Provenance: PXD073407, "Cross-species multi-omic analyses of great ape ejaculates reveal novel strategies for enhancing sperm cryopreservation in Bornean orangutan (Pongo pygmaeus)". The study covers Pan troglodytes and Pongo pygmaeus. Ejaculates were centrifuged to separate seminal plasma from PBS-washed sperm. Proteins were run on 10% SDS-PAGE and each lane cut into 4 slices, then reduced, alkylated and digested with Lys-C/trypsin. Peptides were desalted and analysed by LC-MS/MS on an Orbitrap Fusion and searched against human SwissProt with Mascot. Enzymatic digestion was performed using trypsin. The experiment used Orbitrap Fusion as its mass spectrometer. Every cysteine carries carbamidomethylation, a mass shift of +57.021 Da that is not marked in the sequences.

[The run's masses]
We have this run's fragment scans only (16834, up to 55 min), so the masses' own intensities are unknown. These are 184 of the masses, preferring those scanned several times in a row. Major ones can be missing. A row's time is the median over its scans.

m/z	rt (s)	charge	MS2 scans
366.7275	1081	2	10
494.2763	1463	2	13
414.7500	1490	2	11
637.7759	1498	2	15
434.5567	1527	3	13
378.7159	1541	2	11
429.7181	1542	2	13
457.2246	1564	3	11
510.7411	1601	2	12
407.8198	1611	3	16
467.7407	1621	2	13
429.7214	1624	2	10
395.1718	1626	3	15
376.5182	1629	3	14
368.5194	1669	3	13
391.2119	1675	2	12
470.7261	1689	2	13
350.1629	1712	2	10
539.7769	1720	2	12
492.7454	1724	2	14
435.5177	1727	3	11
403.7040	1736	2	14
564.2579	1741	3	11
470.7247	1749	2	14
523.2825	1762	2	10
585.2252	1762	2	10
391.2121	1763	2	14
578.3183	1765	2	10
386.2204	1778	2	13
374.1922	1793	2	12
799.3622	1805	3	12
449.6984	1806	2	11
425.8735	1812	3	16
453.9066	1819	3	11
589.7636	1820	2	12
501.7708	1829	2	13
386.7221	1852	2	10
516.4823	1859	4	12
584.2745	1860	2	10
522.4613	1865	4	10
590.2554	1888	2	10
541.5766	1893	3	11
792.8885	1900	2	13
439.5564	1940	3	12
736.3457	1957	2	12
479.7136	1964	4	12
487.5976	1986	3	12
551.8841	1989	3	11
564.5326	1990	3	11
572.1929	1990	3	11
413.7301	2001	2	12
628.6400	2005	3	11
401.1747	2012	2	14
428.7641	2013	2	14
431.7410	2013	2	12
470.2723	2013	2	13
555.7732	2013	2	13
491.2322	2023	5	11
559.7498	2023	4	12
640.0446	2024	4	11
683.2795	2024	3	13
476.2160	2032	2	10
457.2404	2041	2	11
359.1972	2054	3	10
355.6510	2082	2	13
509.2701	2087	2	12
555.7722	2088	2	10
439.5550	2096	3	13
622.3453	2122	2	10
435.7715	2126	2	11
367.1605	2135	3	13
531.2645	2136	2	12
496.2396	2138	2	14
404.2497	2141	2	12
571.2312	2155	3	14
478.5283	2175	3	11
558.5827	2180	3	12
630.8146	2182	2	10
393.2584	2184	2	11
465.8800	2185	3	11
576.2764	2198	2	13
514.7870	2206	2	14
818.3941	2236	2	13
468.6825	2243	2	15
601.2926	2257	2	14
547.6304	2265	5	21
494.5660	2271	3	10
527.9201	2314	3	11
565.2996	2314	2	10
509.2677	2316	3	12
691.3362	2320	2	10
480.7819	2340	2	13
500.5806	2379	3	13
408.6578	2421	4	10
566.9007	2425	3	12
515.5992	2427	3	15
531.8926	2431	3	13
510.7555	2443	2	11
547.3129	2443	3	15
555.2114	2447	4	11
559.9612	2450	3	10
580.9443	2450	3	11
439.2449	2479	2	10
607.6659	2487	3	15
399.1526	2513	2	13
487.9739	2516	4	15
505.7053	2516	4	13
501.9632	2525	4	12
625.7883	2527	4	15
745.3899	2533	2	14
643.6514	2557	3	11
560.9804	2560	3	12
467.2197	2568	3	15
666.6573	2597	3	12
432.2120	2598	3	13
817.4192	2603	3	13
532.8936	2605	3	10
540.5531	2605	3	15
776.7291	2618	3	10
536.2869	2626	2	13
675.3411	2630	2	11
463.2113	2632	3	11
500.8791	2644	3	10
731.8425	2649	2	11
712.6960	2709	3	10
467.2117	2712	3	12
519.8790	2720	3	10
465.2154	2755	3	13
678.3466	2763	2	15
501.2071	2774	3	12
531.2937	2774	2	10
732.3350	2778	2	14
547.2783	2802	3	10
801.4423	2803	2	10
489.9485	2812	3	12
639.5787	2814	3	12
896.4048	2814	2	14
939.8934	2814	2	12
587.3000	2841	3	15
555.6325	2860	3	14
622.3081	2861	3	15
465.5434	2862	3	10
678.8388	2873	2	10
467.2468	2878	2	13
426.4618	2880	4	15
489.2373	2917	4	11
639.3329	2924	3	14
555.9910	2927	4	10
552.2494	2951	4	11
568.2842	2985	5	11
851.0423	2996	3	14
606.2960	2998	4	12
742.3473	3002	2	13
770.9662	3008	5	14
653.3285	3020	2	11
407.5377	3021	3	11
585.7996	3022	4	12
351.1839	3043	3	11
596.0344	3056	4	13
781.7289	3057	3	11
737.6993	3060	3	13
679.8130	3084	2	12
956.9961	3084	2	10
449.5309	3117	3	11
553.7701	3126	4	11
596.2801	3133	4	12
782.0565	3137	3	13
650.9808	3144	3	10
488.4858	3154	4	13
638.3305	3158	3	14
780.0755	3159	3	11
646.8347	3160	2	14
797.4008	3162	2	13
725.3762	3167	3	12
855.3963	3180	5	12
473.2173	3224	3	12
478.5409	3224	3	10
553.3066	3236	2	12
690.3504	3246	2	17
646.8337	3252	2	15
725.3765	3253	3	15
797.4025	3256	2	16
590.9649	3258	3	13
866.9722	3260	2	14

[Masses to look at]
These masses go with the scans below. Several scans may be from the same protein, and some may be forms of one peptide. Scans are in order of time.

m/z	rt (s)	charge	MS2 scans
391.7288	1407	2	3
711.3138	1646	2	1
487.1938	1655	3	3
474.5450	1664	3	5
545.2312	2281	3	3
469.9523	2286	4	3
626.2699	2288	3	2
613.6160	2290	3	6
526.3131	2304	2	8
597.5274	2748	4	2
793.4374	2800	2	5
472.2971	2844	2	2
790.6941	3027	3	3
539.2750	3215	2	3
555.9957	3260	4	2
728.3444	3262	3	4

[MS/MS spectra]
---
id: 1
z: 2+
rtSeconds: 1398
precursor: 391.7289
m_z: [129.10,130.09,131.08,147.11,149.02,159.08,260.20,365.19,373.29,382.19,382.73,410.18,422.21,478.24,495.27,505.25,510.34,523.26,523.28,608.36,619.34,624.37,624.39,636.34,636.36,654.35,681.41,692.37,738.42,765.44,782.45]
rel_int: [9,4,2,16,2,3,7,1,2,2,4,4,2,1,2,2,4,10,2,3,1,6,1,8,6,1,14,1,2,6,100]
Candidates, best first:
1) TGNHILK: 0.99
Interpreted peaks:
- parent+, 782.45
- y_1+, 147.11
- y_6+, 681.41
- b_5+, 523.26
- y_1-H2O+, 129.10
- b_6+, 636.34
- y_2+, 260.20
- y_1-NH3+, 130.09
- b_4+, 410.18
- parent-H2O++, 382.73
- y_4+, 510.34
- b_2+, 159.08
- b_5-H2O+, 505.25
- y_3+, 373.29
- int GNHI, 422.21
- a_2+, 131.08
- y_5+, 624.39
- int NHI, 365.19

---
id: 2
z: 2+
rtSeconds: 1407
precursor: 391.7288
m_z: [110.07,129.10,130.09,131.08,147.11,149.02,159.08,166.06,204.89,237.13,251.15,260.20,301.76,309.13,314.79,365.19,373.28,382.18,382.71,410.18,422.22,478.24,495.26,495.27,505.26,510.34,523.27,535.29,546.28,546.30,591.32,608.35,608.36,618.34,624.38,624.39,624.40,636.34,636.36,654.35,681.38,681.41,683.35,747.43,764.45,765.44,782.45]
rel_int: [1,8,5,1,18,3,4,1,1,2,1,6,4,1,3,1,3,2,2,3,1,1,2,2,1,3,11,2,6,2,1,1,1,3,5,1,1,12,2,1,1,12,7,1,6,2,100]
Same precursor as scan 1 and at about the same time. The peaks in common include that scan's b_5+, b_6+, y_1+, y_2+, y_3+, y_4+, y_5+ and y_6+.
Candidates, best first:
1) TGNHILK: 0.99
Interpreted peaks:
- y_1+, 147.11
- b_6+, 636.34
- y_6+, 681.41
- b_5+, 523.27
- y_1-H2O+, 129.10
- y_2+, 260.20
- y_1-NH3+, 130.09
- b_2+, 159.08
- b_6-H2O+, 618.34
- y_3+, 373.28
- b_4+, 410.18
- y_4+, 510.34
- a_5+, 495.27
- int GNHI, 422.22
- Imm-H, 110.07
- a_2+, 131.08
- y_5+, 624.39
- int GNH, 309.13
- b_5-H2O+, 505.26

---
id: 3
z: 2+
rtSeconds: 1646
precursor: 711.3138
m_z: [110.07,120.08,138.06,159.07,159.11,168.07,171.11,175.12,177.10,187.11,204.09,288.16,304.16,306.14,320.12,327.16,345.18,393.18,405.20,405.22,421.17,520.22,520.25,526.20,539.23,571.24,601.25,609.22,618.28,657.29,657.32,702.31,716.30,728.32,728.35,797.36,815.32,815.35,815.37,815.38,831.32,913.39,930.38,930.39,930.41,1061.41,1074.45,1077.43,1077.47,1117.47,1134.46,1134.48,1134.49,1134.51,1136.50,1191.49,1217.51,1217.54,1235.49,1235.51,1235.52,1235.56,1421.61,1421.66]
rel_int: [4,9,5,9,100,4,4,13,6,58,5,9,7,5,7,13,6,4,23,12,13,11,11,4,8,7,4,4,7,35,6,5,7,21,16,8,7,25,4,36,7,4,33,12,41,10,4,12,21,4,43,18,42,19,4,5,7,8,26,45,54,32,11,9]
Candidates, best first:
1) SVTGFDSAHDTER: 0.99
Interpreted peaks:
- a_2+, 159.11
- b_2+, 187.11
- y_11+, 1235.52
- y_5+, 657.29
- y_3+, 405.20
- y_6+, 728.32
- y_9+, 1077.47
- y_10+, 1134.48
- y_1+, 175.12
- b_4-H2O+, 327.16
- int TGFD, 421.17
- y_8+, 930.39
- Imm-F, 120.08
- int TG, 159.07
- b_3+, 288.16
- y_7-H2O+, 797.36
- y_9++, 539.23
- y_11-H2O+, 1217.51
- y_11++, 618.28
- int GFD, 320.12
- y_2+, 304.16
- b_4+, 345.18
- parent-H2O++, 702.31
- Imm-H, 110.07
- y_7+, 815.37
- y_10-NH3+, 1117.47

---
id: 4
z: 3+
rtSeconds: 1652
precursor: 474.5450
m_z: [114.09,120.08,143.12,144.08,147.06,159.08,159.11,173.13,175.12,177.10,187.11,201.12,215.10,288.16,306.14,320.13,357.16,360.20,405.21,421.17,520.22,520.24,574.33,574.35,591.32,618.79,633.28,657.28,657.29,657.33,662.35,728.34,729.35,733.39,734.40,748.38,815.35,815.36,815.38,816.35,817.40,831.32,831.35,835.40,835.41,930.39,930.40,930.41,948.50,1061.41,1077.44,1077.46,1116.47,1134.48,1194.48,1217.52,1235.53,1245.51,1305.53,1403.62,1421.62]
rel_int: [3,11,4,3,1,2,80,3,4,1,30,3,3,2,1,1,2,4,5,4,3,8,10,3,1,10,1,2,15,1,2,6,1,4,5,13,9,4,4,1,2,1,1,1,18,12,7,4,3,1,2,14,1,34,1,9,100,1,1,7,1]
The same neutral mass as scan 3, at another charge and at about the same time. Shared peaks include scan 3's y_3+, y_5+, y_6+, y_7+, y_8+, y_9+, y_10+ and y_11+.
Candidates, best first:
1) SVTGFDSAHDTER: 0.99
Interpreted peaks:
- y_11+, 1235.53
- a_2+, 159.11
- y_10+, 1134.48
- b_2+, 187.11
- y_5+, 657.29
- y_9+, 1077.46
- y_8+, 930.39
- Imm-F, 120.08
- y_11-H2O+, 1217.52
- y_4+, 520.24
- y_6+, 728.34
- y_3+, 405.21
- y_7+, 815.36
- y_1+, 175.12
- int TGFD, 421.17
- int VT-CO, 173.13
- int VT, 201.12
- int TG, 159.08
- b_3+, 288.16
- int TGF, 306.14
- y_10-H2O+, 1116.47

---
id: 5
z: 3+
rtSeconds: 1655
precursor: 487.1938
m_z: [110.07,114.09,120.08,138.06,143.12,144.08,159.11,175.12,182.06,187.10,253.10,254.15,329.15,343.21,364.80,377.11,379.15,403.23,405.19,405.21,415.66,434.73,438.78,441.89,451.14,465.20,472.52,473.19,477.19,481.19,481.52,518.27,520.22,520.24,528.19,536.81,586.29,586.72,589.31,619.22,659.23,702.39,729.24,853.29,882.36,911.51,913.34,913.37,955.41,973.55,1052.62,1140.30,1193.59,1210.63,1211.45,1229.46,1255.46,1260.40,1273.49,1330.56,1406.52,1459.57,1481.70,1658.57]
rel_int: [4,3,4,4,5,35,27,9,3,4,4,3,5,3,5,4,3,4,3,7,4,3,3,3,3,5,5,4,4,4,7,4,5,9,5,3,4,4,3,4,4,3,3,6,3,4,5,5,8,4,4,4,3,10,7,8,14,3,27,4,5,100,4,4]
Compared with scan 4, this peptide measures about 37.95 Da heavier. Shared peaks include scan 4's y_1+, y_3+ and y_4+. Shifted by that mass: that scan's y_11+ to 1273.49.
Candidates, best first:
1) SVTGFDSAHDTER with a calcium ion in place of two protons (+37.947 Da); the site is not settled: 0.90
Interpreted peaks:
- parent+, 1459.57
- y_11+, 1273.49
- a_2+, 159.11
- y_11-H2O+, 1255.46
- y_4+, 520.24
- y_1+, 175.12
- y_3+, 405.21
- parent-NH3+++, 481.52
- y_5++, 329.15
- b_10++, 528.19
- y_10++, 586.72
- Imm-H, 110.07
- Imm-F, 120.08
- parent-H2O+++, 481.19

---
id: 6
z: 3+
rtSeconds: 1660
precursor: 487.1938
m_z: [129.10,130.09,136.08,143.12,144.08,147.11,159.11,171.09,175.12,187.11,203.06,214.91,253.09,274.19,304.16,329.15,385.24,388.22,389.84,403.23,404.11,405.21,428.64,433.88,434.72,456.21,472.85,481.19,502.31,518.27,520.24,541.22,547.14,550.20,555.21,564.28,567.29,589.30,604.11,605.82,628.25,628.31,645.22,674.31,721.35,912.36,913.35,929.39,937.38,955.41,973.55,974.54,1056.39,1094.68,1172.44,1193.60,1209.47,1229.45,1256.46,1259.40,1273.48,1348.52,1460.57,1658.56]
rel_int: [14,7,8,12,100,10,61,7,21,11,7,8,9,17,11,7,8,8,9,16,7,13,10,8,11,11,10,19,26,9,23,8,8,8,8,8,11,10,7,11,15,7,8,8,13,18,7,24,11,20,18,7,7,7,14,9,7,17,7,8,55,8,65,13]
Same precursor as scan 5 and at about the same time. The peaks in common include that scan's y_1+, y_3+, y_4+, y_5++ and y_11+.
Candidates, best first:
1) SVTGFDSAHDTER plus a calcium ion in place of two protons (+37.947 Da), site not determined: 0.90
Interpreted peaks:
- a_2+, 159.11
- y_11+, 1273.48
- y_4+, 520.24
- y_1+, 175.12
- parent-H2O+++, 481.19
- y_11-H2O++, 628.25
- y_10+, 1172.44
- y_3+, 405.21
- b_2+, 187.11
- y_2+, 304.16
- b_6+, 645.22
- y_5++, 329.15
- y_11-NH3+, 1256.46

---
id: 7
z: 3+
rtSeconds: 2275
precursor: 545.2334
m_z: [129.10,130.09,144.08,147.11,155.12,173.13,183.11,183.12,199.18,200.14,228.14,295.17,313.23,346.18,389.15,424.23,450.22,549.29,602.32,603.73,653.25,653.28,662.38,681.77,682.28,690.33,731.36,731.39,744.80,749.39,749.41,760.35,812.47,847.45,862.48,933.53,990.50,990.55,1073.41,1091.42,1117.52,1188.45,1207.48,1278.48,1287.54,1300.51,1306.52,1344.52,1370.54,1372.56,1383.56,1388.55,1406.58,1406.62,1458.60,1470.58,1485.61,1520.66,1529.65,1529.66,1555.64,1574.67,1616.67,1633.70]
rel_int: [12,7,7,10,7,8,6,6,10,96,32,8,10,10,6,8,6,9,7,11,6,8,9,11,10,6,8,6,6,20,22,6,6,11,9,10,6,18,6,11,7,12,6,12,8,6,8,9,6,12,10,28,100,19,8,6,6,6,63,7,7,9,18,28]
Candidates, best first: none found

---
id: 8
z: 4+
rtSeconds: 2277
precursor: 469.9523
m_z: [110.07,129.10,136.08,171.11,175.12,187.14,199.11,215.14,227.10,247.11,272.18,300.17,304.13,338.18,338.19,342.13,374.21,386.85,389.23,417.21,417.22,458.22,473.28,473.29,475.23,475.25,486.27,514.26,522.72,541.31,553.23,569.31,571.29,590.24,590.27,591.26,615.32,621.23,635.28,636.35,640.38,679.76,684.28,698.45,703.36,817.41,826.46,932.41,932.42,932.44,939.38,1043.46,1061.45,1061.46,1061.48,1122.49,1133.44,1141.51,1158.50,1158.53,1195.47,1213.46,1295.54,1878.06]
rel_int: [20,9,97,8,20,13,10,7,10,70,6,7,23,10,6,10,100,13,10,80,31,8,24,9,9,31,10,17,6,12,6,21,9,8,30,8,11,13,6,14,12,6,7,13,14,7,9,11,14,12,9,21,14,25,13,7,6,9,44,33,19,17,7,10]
Candidates, best first:
1) EYILNDTGCHYVGAAR plus a potassium ion in place of a proton (+37.956 Da), site not determined: 0.40
2) something unlisted: 0.60
Interpreted peaks:
- y_4+, 374.21
- Imm-Y, 136.08
- y_5+, 473.28
- Imm-H, 110.07
- y_1+, 175.12
- y_6+, 636.35
- b_10++, 621.23
- b_5-H2O+, 615.32
- y_3-NH3+, 300.17
- y_12++, 679.76

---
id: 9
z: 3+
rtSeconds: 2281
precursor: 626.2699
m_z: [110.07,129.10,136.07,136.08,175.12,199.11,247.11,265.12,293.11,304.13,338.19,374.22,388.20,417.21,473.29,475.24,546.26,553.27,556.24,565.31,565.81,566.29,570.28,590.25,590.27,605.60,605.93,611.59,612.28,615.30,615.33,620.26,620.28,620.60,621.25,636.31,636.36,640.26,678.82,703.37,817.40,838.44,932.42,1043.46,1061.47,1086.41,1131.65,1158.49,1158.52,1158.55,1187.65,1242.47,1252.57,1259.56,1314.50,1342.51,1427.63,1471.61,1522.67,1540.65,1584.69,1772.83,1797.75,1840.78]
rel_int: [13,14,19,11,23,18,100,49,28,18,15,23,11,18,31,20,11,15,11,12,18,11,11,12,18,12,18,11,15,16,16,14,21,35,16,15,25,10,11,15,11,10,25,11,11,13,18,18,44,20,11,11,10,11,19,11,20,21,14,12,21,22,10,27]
Candidates, best first:
1) EYILNDTGCHYVGAAR with a potassium ion in place of a proton (+37.956 Da) (unlocalised): 0.40
2) something unlisted: 0.60
Interpreted peaks:
- a_2+, 265.12
- parent-NH3+++, 620.60
- y_5+, 473.29
- b_2+, 293.11
- y_6+, 636.36
- y_4+, 374.22
- y_1+, 175.12
- parent-H2O+++, 620.28
- y_13+, 1471.61
- y_14+, 1584.69
- Imm-Y, 136.07
- b_5-H2O+, 615.30
- Imm-H, 110.07
- b_9-H2O+, 1086.41
- y_10++, 546.26

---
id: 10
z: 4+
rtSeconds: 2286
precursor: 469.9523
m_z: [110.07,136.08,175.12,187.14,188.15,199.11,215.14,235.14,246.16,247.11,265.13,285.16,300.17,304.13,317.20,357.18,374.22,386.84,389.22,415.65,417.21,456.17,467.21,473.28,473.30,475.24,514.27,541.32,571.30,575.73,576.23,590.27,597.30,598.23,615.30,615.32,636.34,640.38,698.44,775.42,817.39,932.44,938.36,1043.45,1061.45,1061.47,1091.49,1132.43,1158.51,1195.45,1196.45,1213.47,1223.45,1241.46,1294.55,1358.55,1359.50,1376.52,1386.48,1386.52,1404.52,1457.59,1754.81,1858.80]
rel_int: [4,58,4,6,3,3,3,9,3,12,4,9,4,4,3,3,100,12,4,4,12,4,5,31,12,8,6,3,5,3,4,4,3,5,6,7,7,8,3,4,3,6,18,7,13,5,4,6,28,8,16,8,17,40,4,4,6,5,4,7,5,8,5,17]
Candidates, best first:
1) EYILNDTGCHYVGAAR with a potassium ion in place of a proton (+37.956 Da); the site is not settled: 0.90
Interpreted peaks:
- y_4+, 374.22
- Imm-Y, 136.08
- b_10+, 1241.46
- y_5+, 473.28
- b_10-H2O+, 1223.45
- y_6+, 636.34
- b_11-H2O+, 1386.52
- b_5-H2O+, 615.30
- a_11+, 1376.52
- b_11+, 1404.52
- y_8++, 467.21
- y_1+, 175.12
- Imm-H, 110.07
- y_12+, 1358.55
- y_10+, 1091.49
- y_4-NH3+, 357.18
- y_3+, 317.20
- y_2+, 246.16

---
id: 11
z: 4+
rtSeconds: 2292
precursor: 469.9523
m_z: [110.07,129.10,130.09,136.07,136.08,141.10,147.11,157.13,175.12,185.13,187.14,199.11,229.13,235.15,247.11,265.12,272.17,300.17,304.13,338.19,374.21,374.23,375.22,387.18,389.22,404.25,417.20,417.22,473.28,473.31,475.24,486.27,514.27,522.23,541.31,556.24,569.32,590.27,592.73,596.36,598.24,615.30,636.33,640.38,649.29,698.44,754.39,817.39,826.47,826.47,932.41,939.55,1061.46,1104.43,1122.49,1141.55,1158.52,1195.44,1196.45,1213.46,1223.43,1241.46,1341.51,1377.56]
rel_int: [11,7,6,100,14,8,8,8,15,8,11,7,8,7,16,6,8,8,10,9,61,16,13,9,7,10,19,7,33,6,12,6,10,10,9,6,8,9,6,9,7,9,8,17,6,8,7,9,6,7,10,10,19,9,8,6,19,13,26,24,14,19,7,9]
Candidates, best first:
1) EYILNDTGCHYVGAAR with a potassium ion in place of a proton (+37.956 Da); the site is not settled: 0.40
2) something unlisted: 0.60
Interpreted peaks:
- Imm-Y, 136.07
- y_4+, 374.21
- y_5+, 473.28
- a_10+, 1213.46
- b_10+, 1241.46
- y_1+, 175.12
- b_10-H2O+, 1223.43
- Imm-H, 110.07
- b_9+, 1104.43
- y_6+, 636.33
- y_2-NH3+, 229.13
- y_3-NH3+, 300.17

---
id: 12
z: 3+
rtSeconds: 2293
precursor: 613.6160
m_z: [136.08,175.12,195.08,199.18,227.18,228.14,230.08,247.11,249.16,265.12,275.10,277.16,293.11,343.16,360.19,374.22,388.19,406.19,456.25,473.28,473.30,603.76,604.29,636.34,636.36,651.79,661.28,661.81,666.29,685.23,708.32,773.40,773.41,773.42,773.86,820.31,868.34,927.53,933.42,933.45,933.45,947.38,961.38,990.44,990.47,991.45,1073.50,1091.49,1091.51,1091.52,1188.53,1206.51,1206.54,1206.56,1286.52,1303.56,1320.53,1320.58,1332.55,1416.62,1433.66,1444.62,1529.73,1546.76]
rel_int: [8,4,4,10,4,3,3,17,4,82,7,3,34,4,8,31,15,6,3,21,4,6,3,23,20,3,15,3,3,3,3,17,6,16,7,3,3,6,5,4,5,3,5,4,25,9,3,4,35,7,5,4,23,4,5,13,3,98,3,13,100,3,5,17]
Against scan 10, this peptide measures about 37.95 Da lighter. Shared peaks include that scan's y_1+, y_4+, y_5+ and y_10+. Moved by the same mass: scan 10's y_12+ to 1320.58.
Candidates, best first:
1) EYILNDTGCHYVGAAR: 0.99
Interpreted peaks:
- y_13+, 1433.66
- y_12+, 1320.58
- a_2+, 265.12
- y_10+, 1091.51
- b_2+, 293.11
- y_4+, 374.22
- y_9+, 990.47
- y_11+, 1206.54
- y_5+, 473.28
- y_6+, 636.36
- y_7+, 773.40
- y_14+, 1546.76
- b_3-H2O+, 388.19
- y_12-NH3+, 1303.56
- y_13-NH3+, 1416.62
- int IL-CO, 199.18
- Imm-Y, 136.08
- b_2-H2O+, 275.10
- y_11++, 603.76
- b_3+, 406.19
- y_8+, 933.42
- y_11-H2O+, 1188.53
- y_14-NH3+, 1529.73
- y_1+, 175.12
- int IL, 227.18
- int YI-CO, 249.16
- int LND, 343.16
- int YI, 277.16
- int LN, 228.14
- y_12-H2O++, 651.79
- y_13-H2O++, 708.32
- y_5-NH3+, 456.25
- y_10-H2O+, 1073.50
- int ND, 230.08

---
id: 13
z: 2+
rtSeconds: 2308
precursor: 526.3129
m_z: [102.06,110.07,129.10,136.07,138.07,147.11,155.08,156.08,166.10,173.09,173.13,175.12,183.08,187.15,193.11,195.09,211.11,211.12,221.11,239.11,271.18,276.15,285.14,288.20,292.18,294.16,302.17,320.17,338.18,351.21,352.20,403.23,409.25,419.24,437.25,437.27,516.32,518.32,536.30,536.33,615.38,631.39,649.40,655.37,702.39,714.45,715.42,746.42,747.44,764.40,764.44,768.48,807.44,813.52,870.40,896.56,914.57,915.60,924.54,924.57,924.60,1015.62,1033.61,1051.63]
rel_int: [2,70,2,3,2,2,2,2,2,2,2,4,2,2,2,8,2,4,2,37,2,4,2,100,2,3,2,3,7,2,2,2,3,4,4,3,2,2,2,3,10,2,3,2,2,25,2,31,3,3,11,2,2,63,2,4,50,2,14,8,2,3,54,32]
Candidates, best first:
1) HTVVVLDLR: 0.99
Interpreted peaks:
- y_2+, 288.20
- Imm-H, 110.07
- y_7+, 813.52
- y_8+, 914.57
- b_2+, 239.11
- parent+, 1051.63
- b_7-H2O+, 746.42
- y_6+, 714.45
- b_7+, 764.44
- y_5+, 615.38
- b_3+, 338.18
- b_4+, 437.25
- b_4-H2O+, 419.24
- y_1+, 175.12
- a_2+, 211.12
- y_8-H2O+, 896.56
- b_5+, 536.33
- b_3-H2O+, 320.17
- b_6+, 649.40
- y_4+, 516.32
- y_2-NH3+, 271.18
- y_3+, 403.23
- b_6-H2O+, 631.39
- b_2-H2O+, 221.11

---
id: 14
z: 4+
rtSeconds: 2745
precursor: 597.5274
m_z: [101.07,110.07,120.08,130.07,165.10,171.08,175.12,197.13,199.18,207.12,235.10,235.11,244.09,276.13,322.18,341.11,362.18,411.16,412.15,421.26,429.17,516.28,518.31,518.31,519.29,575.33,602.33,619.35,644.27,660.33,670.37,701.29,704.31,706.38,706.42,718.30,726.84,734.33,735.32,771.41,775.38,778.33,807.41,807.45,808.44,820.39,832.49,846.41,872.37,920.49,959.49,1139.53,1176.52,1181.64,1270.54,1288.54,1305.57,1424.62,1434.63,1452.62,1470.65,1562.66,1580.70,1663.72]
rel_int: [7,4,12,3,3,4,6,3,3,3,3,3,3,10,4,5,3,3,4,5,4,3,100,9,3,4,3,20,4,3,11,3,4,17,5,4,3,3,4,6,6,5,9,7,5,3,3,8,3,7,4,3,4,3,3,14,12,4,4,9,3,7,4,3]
Candidates, best first:
1) QDNAVSHHTWEFQTSTPVFR: 0.99
Interpreted peaks:
- y_5+, 619.35
- y_6+, 706.38
- b_11-NH3+, 1288.54
- b_11+, 1305.57
- Imm-F, 120.08
- int FQ, 276.13
- y_4+, 518.31
- b_12+, 1452.62
- y_7+, 807.45
- b_13-H2O+, 1562.66
- a_1+, 101.07
- y_1+, 175.12
- y_3+, 421.26
- b_3-NH3+, 341.11
- b_12-H2O+, 1434.63
- b_4-NH3+, 412.15
- b_7-NH3+, 735.32
- Imm-H, 110.07
- b_4+, 429.17
- b_13+, 1580.70
- b_12-NH3++, 718.30
- y_2+, 322.18
- b_11-H2O++, 644.27
- b_10+, 1176.52
- b_7-H2O+, 734.33
- b_8-NH3+, 872.37
- b_2+, 244.09
- b_4-H2O+, 411.16
- int PV, 197.13
- y_5-NH3+, 602.33
- b_14-H2O+, 1663.72

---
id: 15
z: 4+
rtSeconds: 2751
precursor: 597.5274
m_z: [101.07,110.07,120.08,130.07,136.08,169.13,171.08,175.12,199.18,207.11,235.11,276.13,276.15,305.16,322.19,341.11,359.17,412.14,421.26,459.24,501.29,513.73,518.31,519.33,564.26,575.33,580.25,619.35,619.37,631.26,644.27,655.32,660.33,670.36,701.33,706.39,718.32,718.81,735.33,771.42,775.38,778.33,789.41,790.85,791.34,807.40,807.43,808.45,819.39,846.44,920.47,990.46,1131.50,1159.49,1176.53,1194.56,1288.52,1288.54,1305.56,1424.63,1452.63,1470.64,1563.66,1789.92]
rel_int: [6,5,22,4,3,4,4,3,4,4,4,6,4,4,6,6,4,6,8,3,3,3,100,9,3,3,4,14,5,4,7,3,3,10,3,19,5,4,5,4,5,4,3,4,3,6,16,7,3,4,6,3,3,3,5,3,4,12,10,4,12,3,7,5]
The same precursor as scan 14 and at about the same time. The peaks in common include scan 14's b_12+, y_1+, y_2+, y_3+, y_4+, y_5+, y_6+ and y_7+.
Candidates, best first:
1) QDNAVSHHTWEFQTSTPVFR: 0.99
Interpreted peaks:
- y_4+, 518.31
- Imm-F, 120.08
- y_6+, 706.39
- y_7+, 807.43
- b_12+, 1452.63
- b_11-NH3+, 1288.54
- b_11+, 1305.56
- y_3+, 421.26
- b_11-H2O++, 644.27
- b_13-NH3+, 1563.66
- a_1+, 101.07
- y_2+, 322.19
- b_3-NH3+, 341.11
- b_4-NH3+, 412.14
- y_5+, 619.37
- Imm-H, 110.07
- b_10+, 1176.53
- b_10-NH3++, 580.25
- y_2-NH3+, 305.16
- a_12+, 1424.63
- b_13++, 790.85
- y_4-NH3+, 501.29
- y_10-NH3+, 1194.56
- y_1+, 175.12
- b_10-NH3+, 1159.49
- y_7-H2O+, 789.41
- b_9+, 990.46
- y_8-H2O++, 459.24

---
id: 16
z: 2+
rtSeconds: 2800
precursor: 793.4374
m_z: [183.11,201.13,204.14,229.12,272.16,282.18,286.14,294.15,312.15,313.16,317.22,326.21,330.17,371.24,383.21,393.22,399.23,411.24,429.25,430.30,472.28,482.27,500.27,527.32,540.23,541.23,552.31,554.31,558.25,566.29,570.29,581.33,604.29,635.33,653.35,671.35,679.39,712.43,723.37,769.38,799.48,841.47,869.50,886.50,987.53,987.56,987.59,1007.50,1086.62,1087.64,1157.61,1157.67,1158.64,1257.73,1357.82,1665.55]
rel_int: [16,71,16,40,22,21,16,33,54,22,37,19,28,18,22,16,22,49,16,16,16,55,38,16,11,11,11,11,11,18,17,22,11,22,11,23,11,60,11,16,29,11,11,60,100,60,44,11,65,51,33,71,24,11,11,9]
Candidates, best first:
1) EVTVAVTSSPNAILGK: 0.99
Interpreted peaks:
- y_12+, 1157.67
- a_2+, 201.13
- y_11+, 1086.62
- y_7+, 712.43
- y_9+, 886.50
- y_10+, 987.56
- b_3-H2O+, 312.15
- b_2+, 229.12
- b_5+, 500.27
- y_3+, 317.22
- y_8+, 799.48
- b_3+, 330.17
- b_6-H2O+, 581.33
- y_2+, 204.14
- y_4+, 430.30
- a_5+, 472.28
- y_14++, 679.39

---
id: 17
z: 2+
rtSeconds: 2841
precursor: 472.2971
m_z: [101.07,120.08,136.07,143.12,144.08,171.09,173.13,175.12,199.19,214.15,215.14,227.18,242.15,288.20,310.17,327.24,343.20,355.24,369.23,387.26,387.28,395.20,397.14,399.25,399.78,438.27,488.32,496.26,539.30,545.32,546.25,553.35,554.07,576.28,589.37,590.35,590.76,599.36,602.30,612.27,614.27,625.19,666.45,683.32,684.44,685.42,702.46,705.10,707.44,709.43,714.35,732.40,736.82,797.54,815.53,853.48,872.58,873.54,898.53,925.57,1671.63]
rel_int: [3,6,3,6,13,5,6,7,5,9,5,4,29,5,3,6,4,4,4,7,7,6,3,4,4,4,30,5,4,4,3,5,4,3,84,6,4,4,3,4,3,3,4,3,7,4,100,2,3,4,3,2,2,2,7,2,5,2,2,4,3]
Candidates, best first:
1) AGILTTVLR: 0.99
Interpreted peaks:
- y_6+, 702.46
- y_5+, 589.37
- y_4+, 488.32
- b_3+, 242.15
- a_3+, 214.15
- y_3+, 387.28
- y_1+, 175.12
- y_6-H2O+, 684.44
- y_7+, 815.53
- a_4+, 327.24
- y_2+, 288.20
- int LT, 215.14
- int IL, 227.18
- b_4+, 355.24
- b_5-H2O+, 438.27
- y_6-NH3+, 685.42
- a_2+, 101.07
- y_7-H2O+, 797.54

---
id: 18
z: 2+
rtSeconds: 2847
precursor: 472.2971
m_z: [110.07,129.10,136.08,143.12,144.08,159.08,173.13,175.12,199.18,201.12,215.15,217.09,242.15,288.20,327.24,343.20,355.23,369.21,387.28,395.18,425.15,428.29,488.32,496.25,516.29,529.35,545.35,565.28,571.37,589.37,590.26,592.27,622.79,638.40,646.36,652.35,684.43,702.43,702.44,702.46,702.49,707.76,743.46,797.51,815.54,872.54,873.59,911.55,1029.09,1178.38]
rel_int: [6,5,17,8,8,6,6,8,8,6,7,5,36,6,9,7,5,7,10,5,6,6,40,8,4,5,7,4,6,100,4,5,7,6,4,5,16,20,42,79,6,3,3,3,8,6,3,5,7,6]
Same precursor as scan 17 and at about the same time. Shared peaks include that scan's b_4+, y_1+, y_2+, y_3+, y_4+, y_5+, y_6+ and y_7+.
Candidates, best first:
1) AGILTTVLR: 0.99
Interpreted peaks:
- y_5+, 589.37
- y_6+, 702.46
- y_4+, 488.32
- b_3+, 242.15
- y_6-H2O+, 684.43
- y_3+, 387.28
- y_7+, 815.54
- y_1+, 175.12
- y_2+, 288.20
- b_7-H2O+, 638.40
- y_8+, 872.54
- int TV-CO, 173.13
- int TV, 201.12
- b_4+, 355.23
- y_7-H2O+, 797.51

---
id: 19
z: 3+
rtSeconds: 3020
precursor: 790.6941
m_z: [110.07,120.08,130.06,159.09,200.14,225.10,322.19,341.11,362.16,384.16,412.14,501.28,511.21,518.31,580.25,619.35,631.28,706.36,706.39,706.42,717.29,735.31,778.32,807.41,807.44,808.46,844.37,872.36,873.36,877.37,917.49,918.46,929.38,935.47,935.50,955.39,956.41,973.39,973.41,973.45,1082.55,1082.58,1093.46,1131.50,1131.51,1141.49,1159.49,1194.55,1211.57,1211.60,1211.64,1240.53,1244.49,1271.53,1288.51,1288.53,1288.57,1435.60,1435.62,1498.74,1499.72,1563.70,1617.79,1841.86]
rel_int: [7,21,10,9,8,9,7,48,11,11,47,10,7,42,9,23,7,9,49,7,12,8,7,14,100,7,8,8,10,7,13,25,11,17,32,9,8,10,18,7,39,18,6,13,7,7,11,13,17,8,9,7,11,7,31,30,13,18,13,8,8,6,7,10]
Relative to scan 14, the neutral mass is about 17.02 Da lighter. Shared peaks include scan 14's y_2+, y_4+, y_5+, y_6+ and y_7+. Shifted by that mass: scan 14's b_4+ to 412.14, b_10+ to 1159.49, b_11+ to 1288.53, b_12+ to 1435.60.
Candidates, best first:
1) (pyro)-QDNAVSHHTWEFQTSTPVFR: 0.99
Interpreted peaks:
- y_7+, 807.44
- y_6+, 706.39
- b_3+, 341.11
- b_4+, 412.14
- y_4+, 518.31
- y_9+, 1082.55
- y_8+, 935.50
- b_11+, 1288.53
- y_8-NH3+, 918.46
- y_5+, 619.35
- Imm-F, 120.08
- b_12+, 1435.60
- b_9+, 973.41
- y_8-H2O+, 917.49
- a_10+, 1131.50
- b_7-H2O+, 717.29
- b_10+, 1159.49
- int SHH, 362.16
- y_4-NH3+, 501.28
- y_15-H2O+, 1841.86
- int SH, 225.10
- b_10++, 580.25
- b_9-H2O+, 955.39
- Imm-W, 159.09
- a_8+, 844.37
- b_8+, 872.36
- y_12+, 1498.74
- y_10+, 1211.60
- b_7+, 735.31
- b_10-H2O+, 1141.49
- y_13-H2O+, 1617.79
- Imm-H, 110.07
- y_2+, 322.19
- b_5+, 511.21

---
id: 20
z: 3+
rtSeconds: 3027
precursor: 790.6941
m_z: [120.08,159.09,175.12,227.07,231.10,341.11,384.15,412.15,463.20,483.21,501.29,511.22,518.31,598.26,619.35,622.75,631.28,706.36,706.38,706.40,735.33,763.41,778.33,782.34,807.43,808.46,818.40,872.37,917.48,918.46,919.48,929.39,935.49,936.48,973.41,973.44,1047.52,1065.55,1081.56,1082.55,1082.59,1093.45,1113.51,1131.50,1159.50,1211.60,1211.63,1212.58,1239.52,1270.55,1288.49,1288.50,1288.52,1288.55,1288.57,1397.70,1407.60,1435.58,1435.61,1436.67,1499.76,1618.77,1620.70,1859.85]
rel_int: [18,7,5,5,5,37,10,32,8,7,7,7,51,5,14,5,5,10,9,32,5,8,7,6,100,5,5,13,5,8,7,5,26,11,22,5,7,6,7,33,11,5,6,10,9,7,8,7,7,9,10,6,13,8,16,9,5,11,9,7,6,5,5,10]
Same precursor as scan 19 and at about the same time. Recurring here: scan 19's b_12+, y_4+, y_5+, y_6+, y_7+, y_8+, y_9+ and y_10+.
Candidates, best first:
1) (pyro)-QDNAVSHHTWEFQTSTPVFR: 0.99
Interpreted peaks:
- y_7+, 807.43
- y_4+, 518.31
- b_3+, 341.11
- y_9+, 1082.55
- b_4+, 412.15
- y_8+, 935.49
- b_9+, 973.41
- Imm-F, 120.08
- y_5+, 619.35
- b_8+, 872.37
- b_11+, 1288.52
- a_10+, 1131.50
- y_15+, 1859.85
- b_12+, 1435.61
- b_11-H2O+, 1270.55
- b_10+, 1159.50
- y_11+, 1397.70
- y_6+, 706.38
- y_8-NH3+, 918.46
- int SHHT, 463.20
- y_10+, 1211.60
- Imm-W, 159.09
- b_5+, 511.22
- y_4-NH3+, 501.29
- y_9-NH3+, 1065.55
- b_13++, 782.34
- y_13++, 818.40
- y_1+, 175.12
- y_13-NH3+, 1618.77
- y_8-H2O+, 917.48
- a_12+, 1407.60
- b_2+, 227.07

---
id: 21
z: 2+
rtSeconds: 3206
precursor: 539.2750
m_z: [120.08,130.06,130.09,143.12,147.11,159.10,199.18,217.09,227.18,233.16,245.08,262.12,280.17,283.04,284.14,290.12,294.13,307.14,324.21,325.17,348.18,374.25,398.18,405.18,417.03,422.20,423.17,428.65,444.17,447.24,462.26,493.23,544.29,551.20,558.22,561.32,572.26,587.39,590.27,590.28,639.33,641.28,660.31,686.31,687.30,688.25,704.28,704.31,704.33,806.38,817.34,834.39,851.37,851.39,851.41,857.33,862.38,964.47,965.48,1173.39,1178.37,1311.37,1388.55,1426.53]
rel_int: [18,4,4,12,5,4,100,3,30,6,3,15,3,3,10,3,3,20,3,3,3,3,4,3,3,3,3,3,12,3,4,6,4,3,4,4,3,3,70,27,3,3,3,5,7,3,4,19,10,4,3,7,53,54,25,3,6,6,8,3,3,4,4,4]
Candidates, best first:
1) LLFNPWCK: 0.99
Interpreted peaks:
- a_2+, 199.18
- y_4+, 590.27
- y_6+, 851.39
- b_2+, 227.18
- y_2+, 307.14
- y_5+, 704.31
- Imm-F, 120.08
- int FN, 262.12
- int PWC, 444.17
- y_5-NH3+, 687.30
- y_3+, 493.23
- y_7+, 964.47
- y_1+, 147.11
- y_1-NH3+, 130.09
- int NPWC, 558.22
- b_3+, 374.25
- y_4-H2O+, 572.26
- y_2-NH3+, 290.12

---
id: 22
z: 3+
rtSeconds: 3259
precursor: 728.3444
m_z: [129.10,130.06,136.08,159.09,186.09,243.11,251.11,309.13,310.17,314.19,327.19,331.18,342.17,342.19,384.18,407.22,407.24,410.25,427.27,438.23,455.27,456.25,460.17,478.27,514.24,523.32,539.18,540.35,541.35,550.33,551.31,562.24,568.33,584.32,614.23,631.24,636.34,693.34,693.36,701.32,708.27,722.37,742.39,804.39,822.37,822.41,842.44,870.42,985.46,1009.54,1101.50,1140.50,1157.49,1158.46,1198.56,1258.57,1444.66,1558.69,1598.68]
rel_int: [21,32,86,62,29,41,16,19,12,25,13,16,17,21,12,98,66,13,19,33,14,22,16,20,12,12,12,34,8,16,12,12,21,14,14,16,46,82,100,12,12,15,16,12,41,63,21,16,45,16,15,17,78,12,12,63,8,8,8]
Candidates, best first:
1) GQGVLIGNWTGDYEGGTAPYK: 0.99
Interpreted peaks:
- y_7+, 693.36
- y_3+, 407.22
- Imm-Y, 136.08
- y_11+, 1157.49
- y_12+, 1258.57
- y_8+, 822.41
- Imm-W, 159.09
- y_6+, 636.34
- y_9+, 985.46
- b_3+, 243.11
- b_5-NH3+, 438.23
- b_2+, 186.09
- y_4+, 478.27
- a_5+, 427.27
- y_11-NH3+, 1140.50
- b_6-H2O+, 550.33
- b_8-NH3+, 722.37
- b_5+, 455.27
- y_2+, 310.17
- y_8-H2O+, 804.39
- b_6-NH3+, 551.31
- y_13+, 1444.66
- y_14+, 1558.69
- y_15-NH3+, 1598.68

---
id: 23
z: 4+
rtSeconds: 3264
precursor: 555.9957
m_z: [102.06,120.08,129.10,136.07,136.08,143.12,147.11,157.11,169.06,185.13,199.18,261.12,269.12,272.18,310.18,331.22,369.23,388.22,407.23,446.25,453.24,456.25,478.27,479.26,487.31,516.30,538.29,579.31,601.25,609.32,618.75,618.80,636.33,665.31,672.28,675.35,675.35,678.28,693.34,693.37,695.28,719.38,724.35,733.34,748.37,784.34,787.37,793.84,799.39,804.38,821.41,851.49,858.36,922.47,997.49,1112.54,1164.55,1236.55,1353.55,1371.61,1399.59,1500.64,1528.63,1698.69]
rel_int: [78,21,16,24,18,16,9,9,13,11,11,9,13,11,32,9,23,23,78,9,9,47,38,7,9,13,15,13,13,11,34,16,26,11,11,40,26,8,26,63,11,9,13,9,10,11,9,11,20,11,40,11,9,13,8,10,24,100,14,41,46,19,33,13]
Candidates, best first:
1) GQGVLIGNWTGDYEGGTAPYK with a calcium ion in place of two protons (+37.947 Da) (unlocalised): 0.40
2) something unlisted: 0.60
Interpreted peaks:
- b_12+, 1236.55
- y_3+, 407.23
- y_7+, 693.37
- b_13+, 1399.59
- y_7-H2O+, 675.35
- y_4+, 478.27
- b_14+, 1528.63
- y_2+, 310.18
- y_6+, 636.33
- Imm-Y, 136.07
- a_14+, 1500.64
- y_1-H2O+, 129.10
- b_2-NH3+, 169.06
- y_5+, 579.31
- y_8-H2O+, 804.38
- y_1+, 147.11

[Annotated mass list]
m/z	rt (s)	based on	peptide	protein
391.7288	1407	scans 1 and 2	TGNHILK	TGM4
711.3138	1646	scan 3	SVTGFDSAHDTER	TGM4
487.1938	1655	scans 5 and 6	SVTGFDSAHDTER with a calcium ion in place of two protons (+37.947 Da) (unlocalised)	TGM4
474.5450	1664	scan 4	SVTGFDSAHDTER	TGM4
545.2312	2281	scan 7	unlabelled	-
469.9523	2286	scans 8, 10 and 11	EYILNDTGCHYVGAAR plus a potassium ion in place of a proton (+37.956 Da), site not determined	TGM4
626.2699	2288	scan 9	EYILNDTGCHYVGAAR and a potassium ion in place of a proton (+37.956 Da), position not fixed by the fragments (only a guess)	TGM4, if the peptide is right
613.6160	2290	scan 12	EYILNDTGCHYVGAAR	TGM4
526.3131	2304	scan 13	HTVVVLDLR	TGM4
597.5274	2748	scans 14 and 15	QDNAVSHHTWEFQTSTPVFR	TGM4
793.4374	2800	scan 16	EVTVAVTSSPNAILGK	TGM4
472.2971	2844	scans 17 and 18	AGILTTVLR	TGM4
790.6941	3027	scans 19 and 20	(pyro)-QDNAVSHHTWEFQTSTPVFR	TGM4
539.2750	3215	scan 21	LLFNPWCK	TGM4
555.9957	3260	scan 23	GQGVLIGNWTGDYEGGTAPYK and a calcium ion in place of two protons (+37.947 Da), position not fixed by the fragments (only a guess)	TGM4, if the peptide is right
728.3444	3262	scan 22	GQGVLIGNWTGDYEGGTAPYK	TGM4

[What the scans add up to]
- Scans 1, 2, 3, 4, 5, 6, 10, 12, 13, 14, 15, 16, 17, 18, 19, 20, 21 and 22: 9 peptides of Protein-glutamine gamma-glutamyltransferase 4 (TGM4, Q3I1X6). These scans cover residues 18-37, 73-81, 100-115, 122-128, 136-143, 157-172, 225-245, 272-280 and 288-300 of its 684 residues. Scans 8, 9, 11 and 23 may belong here too.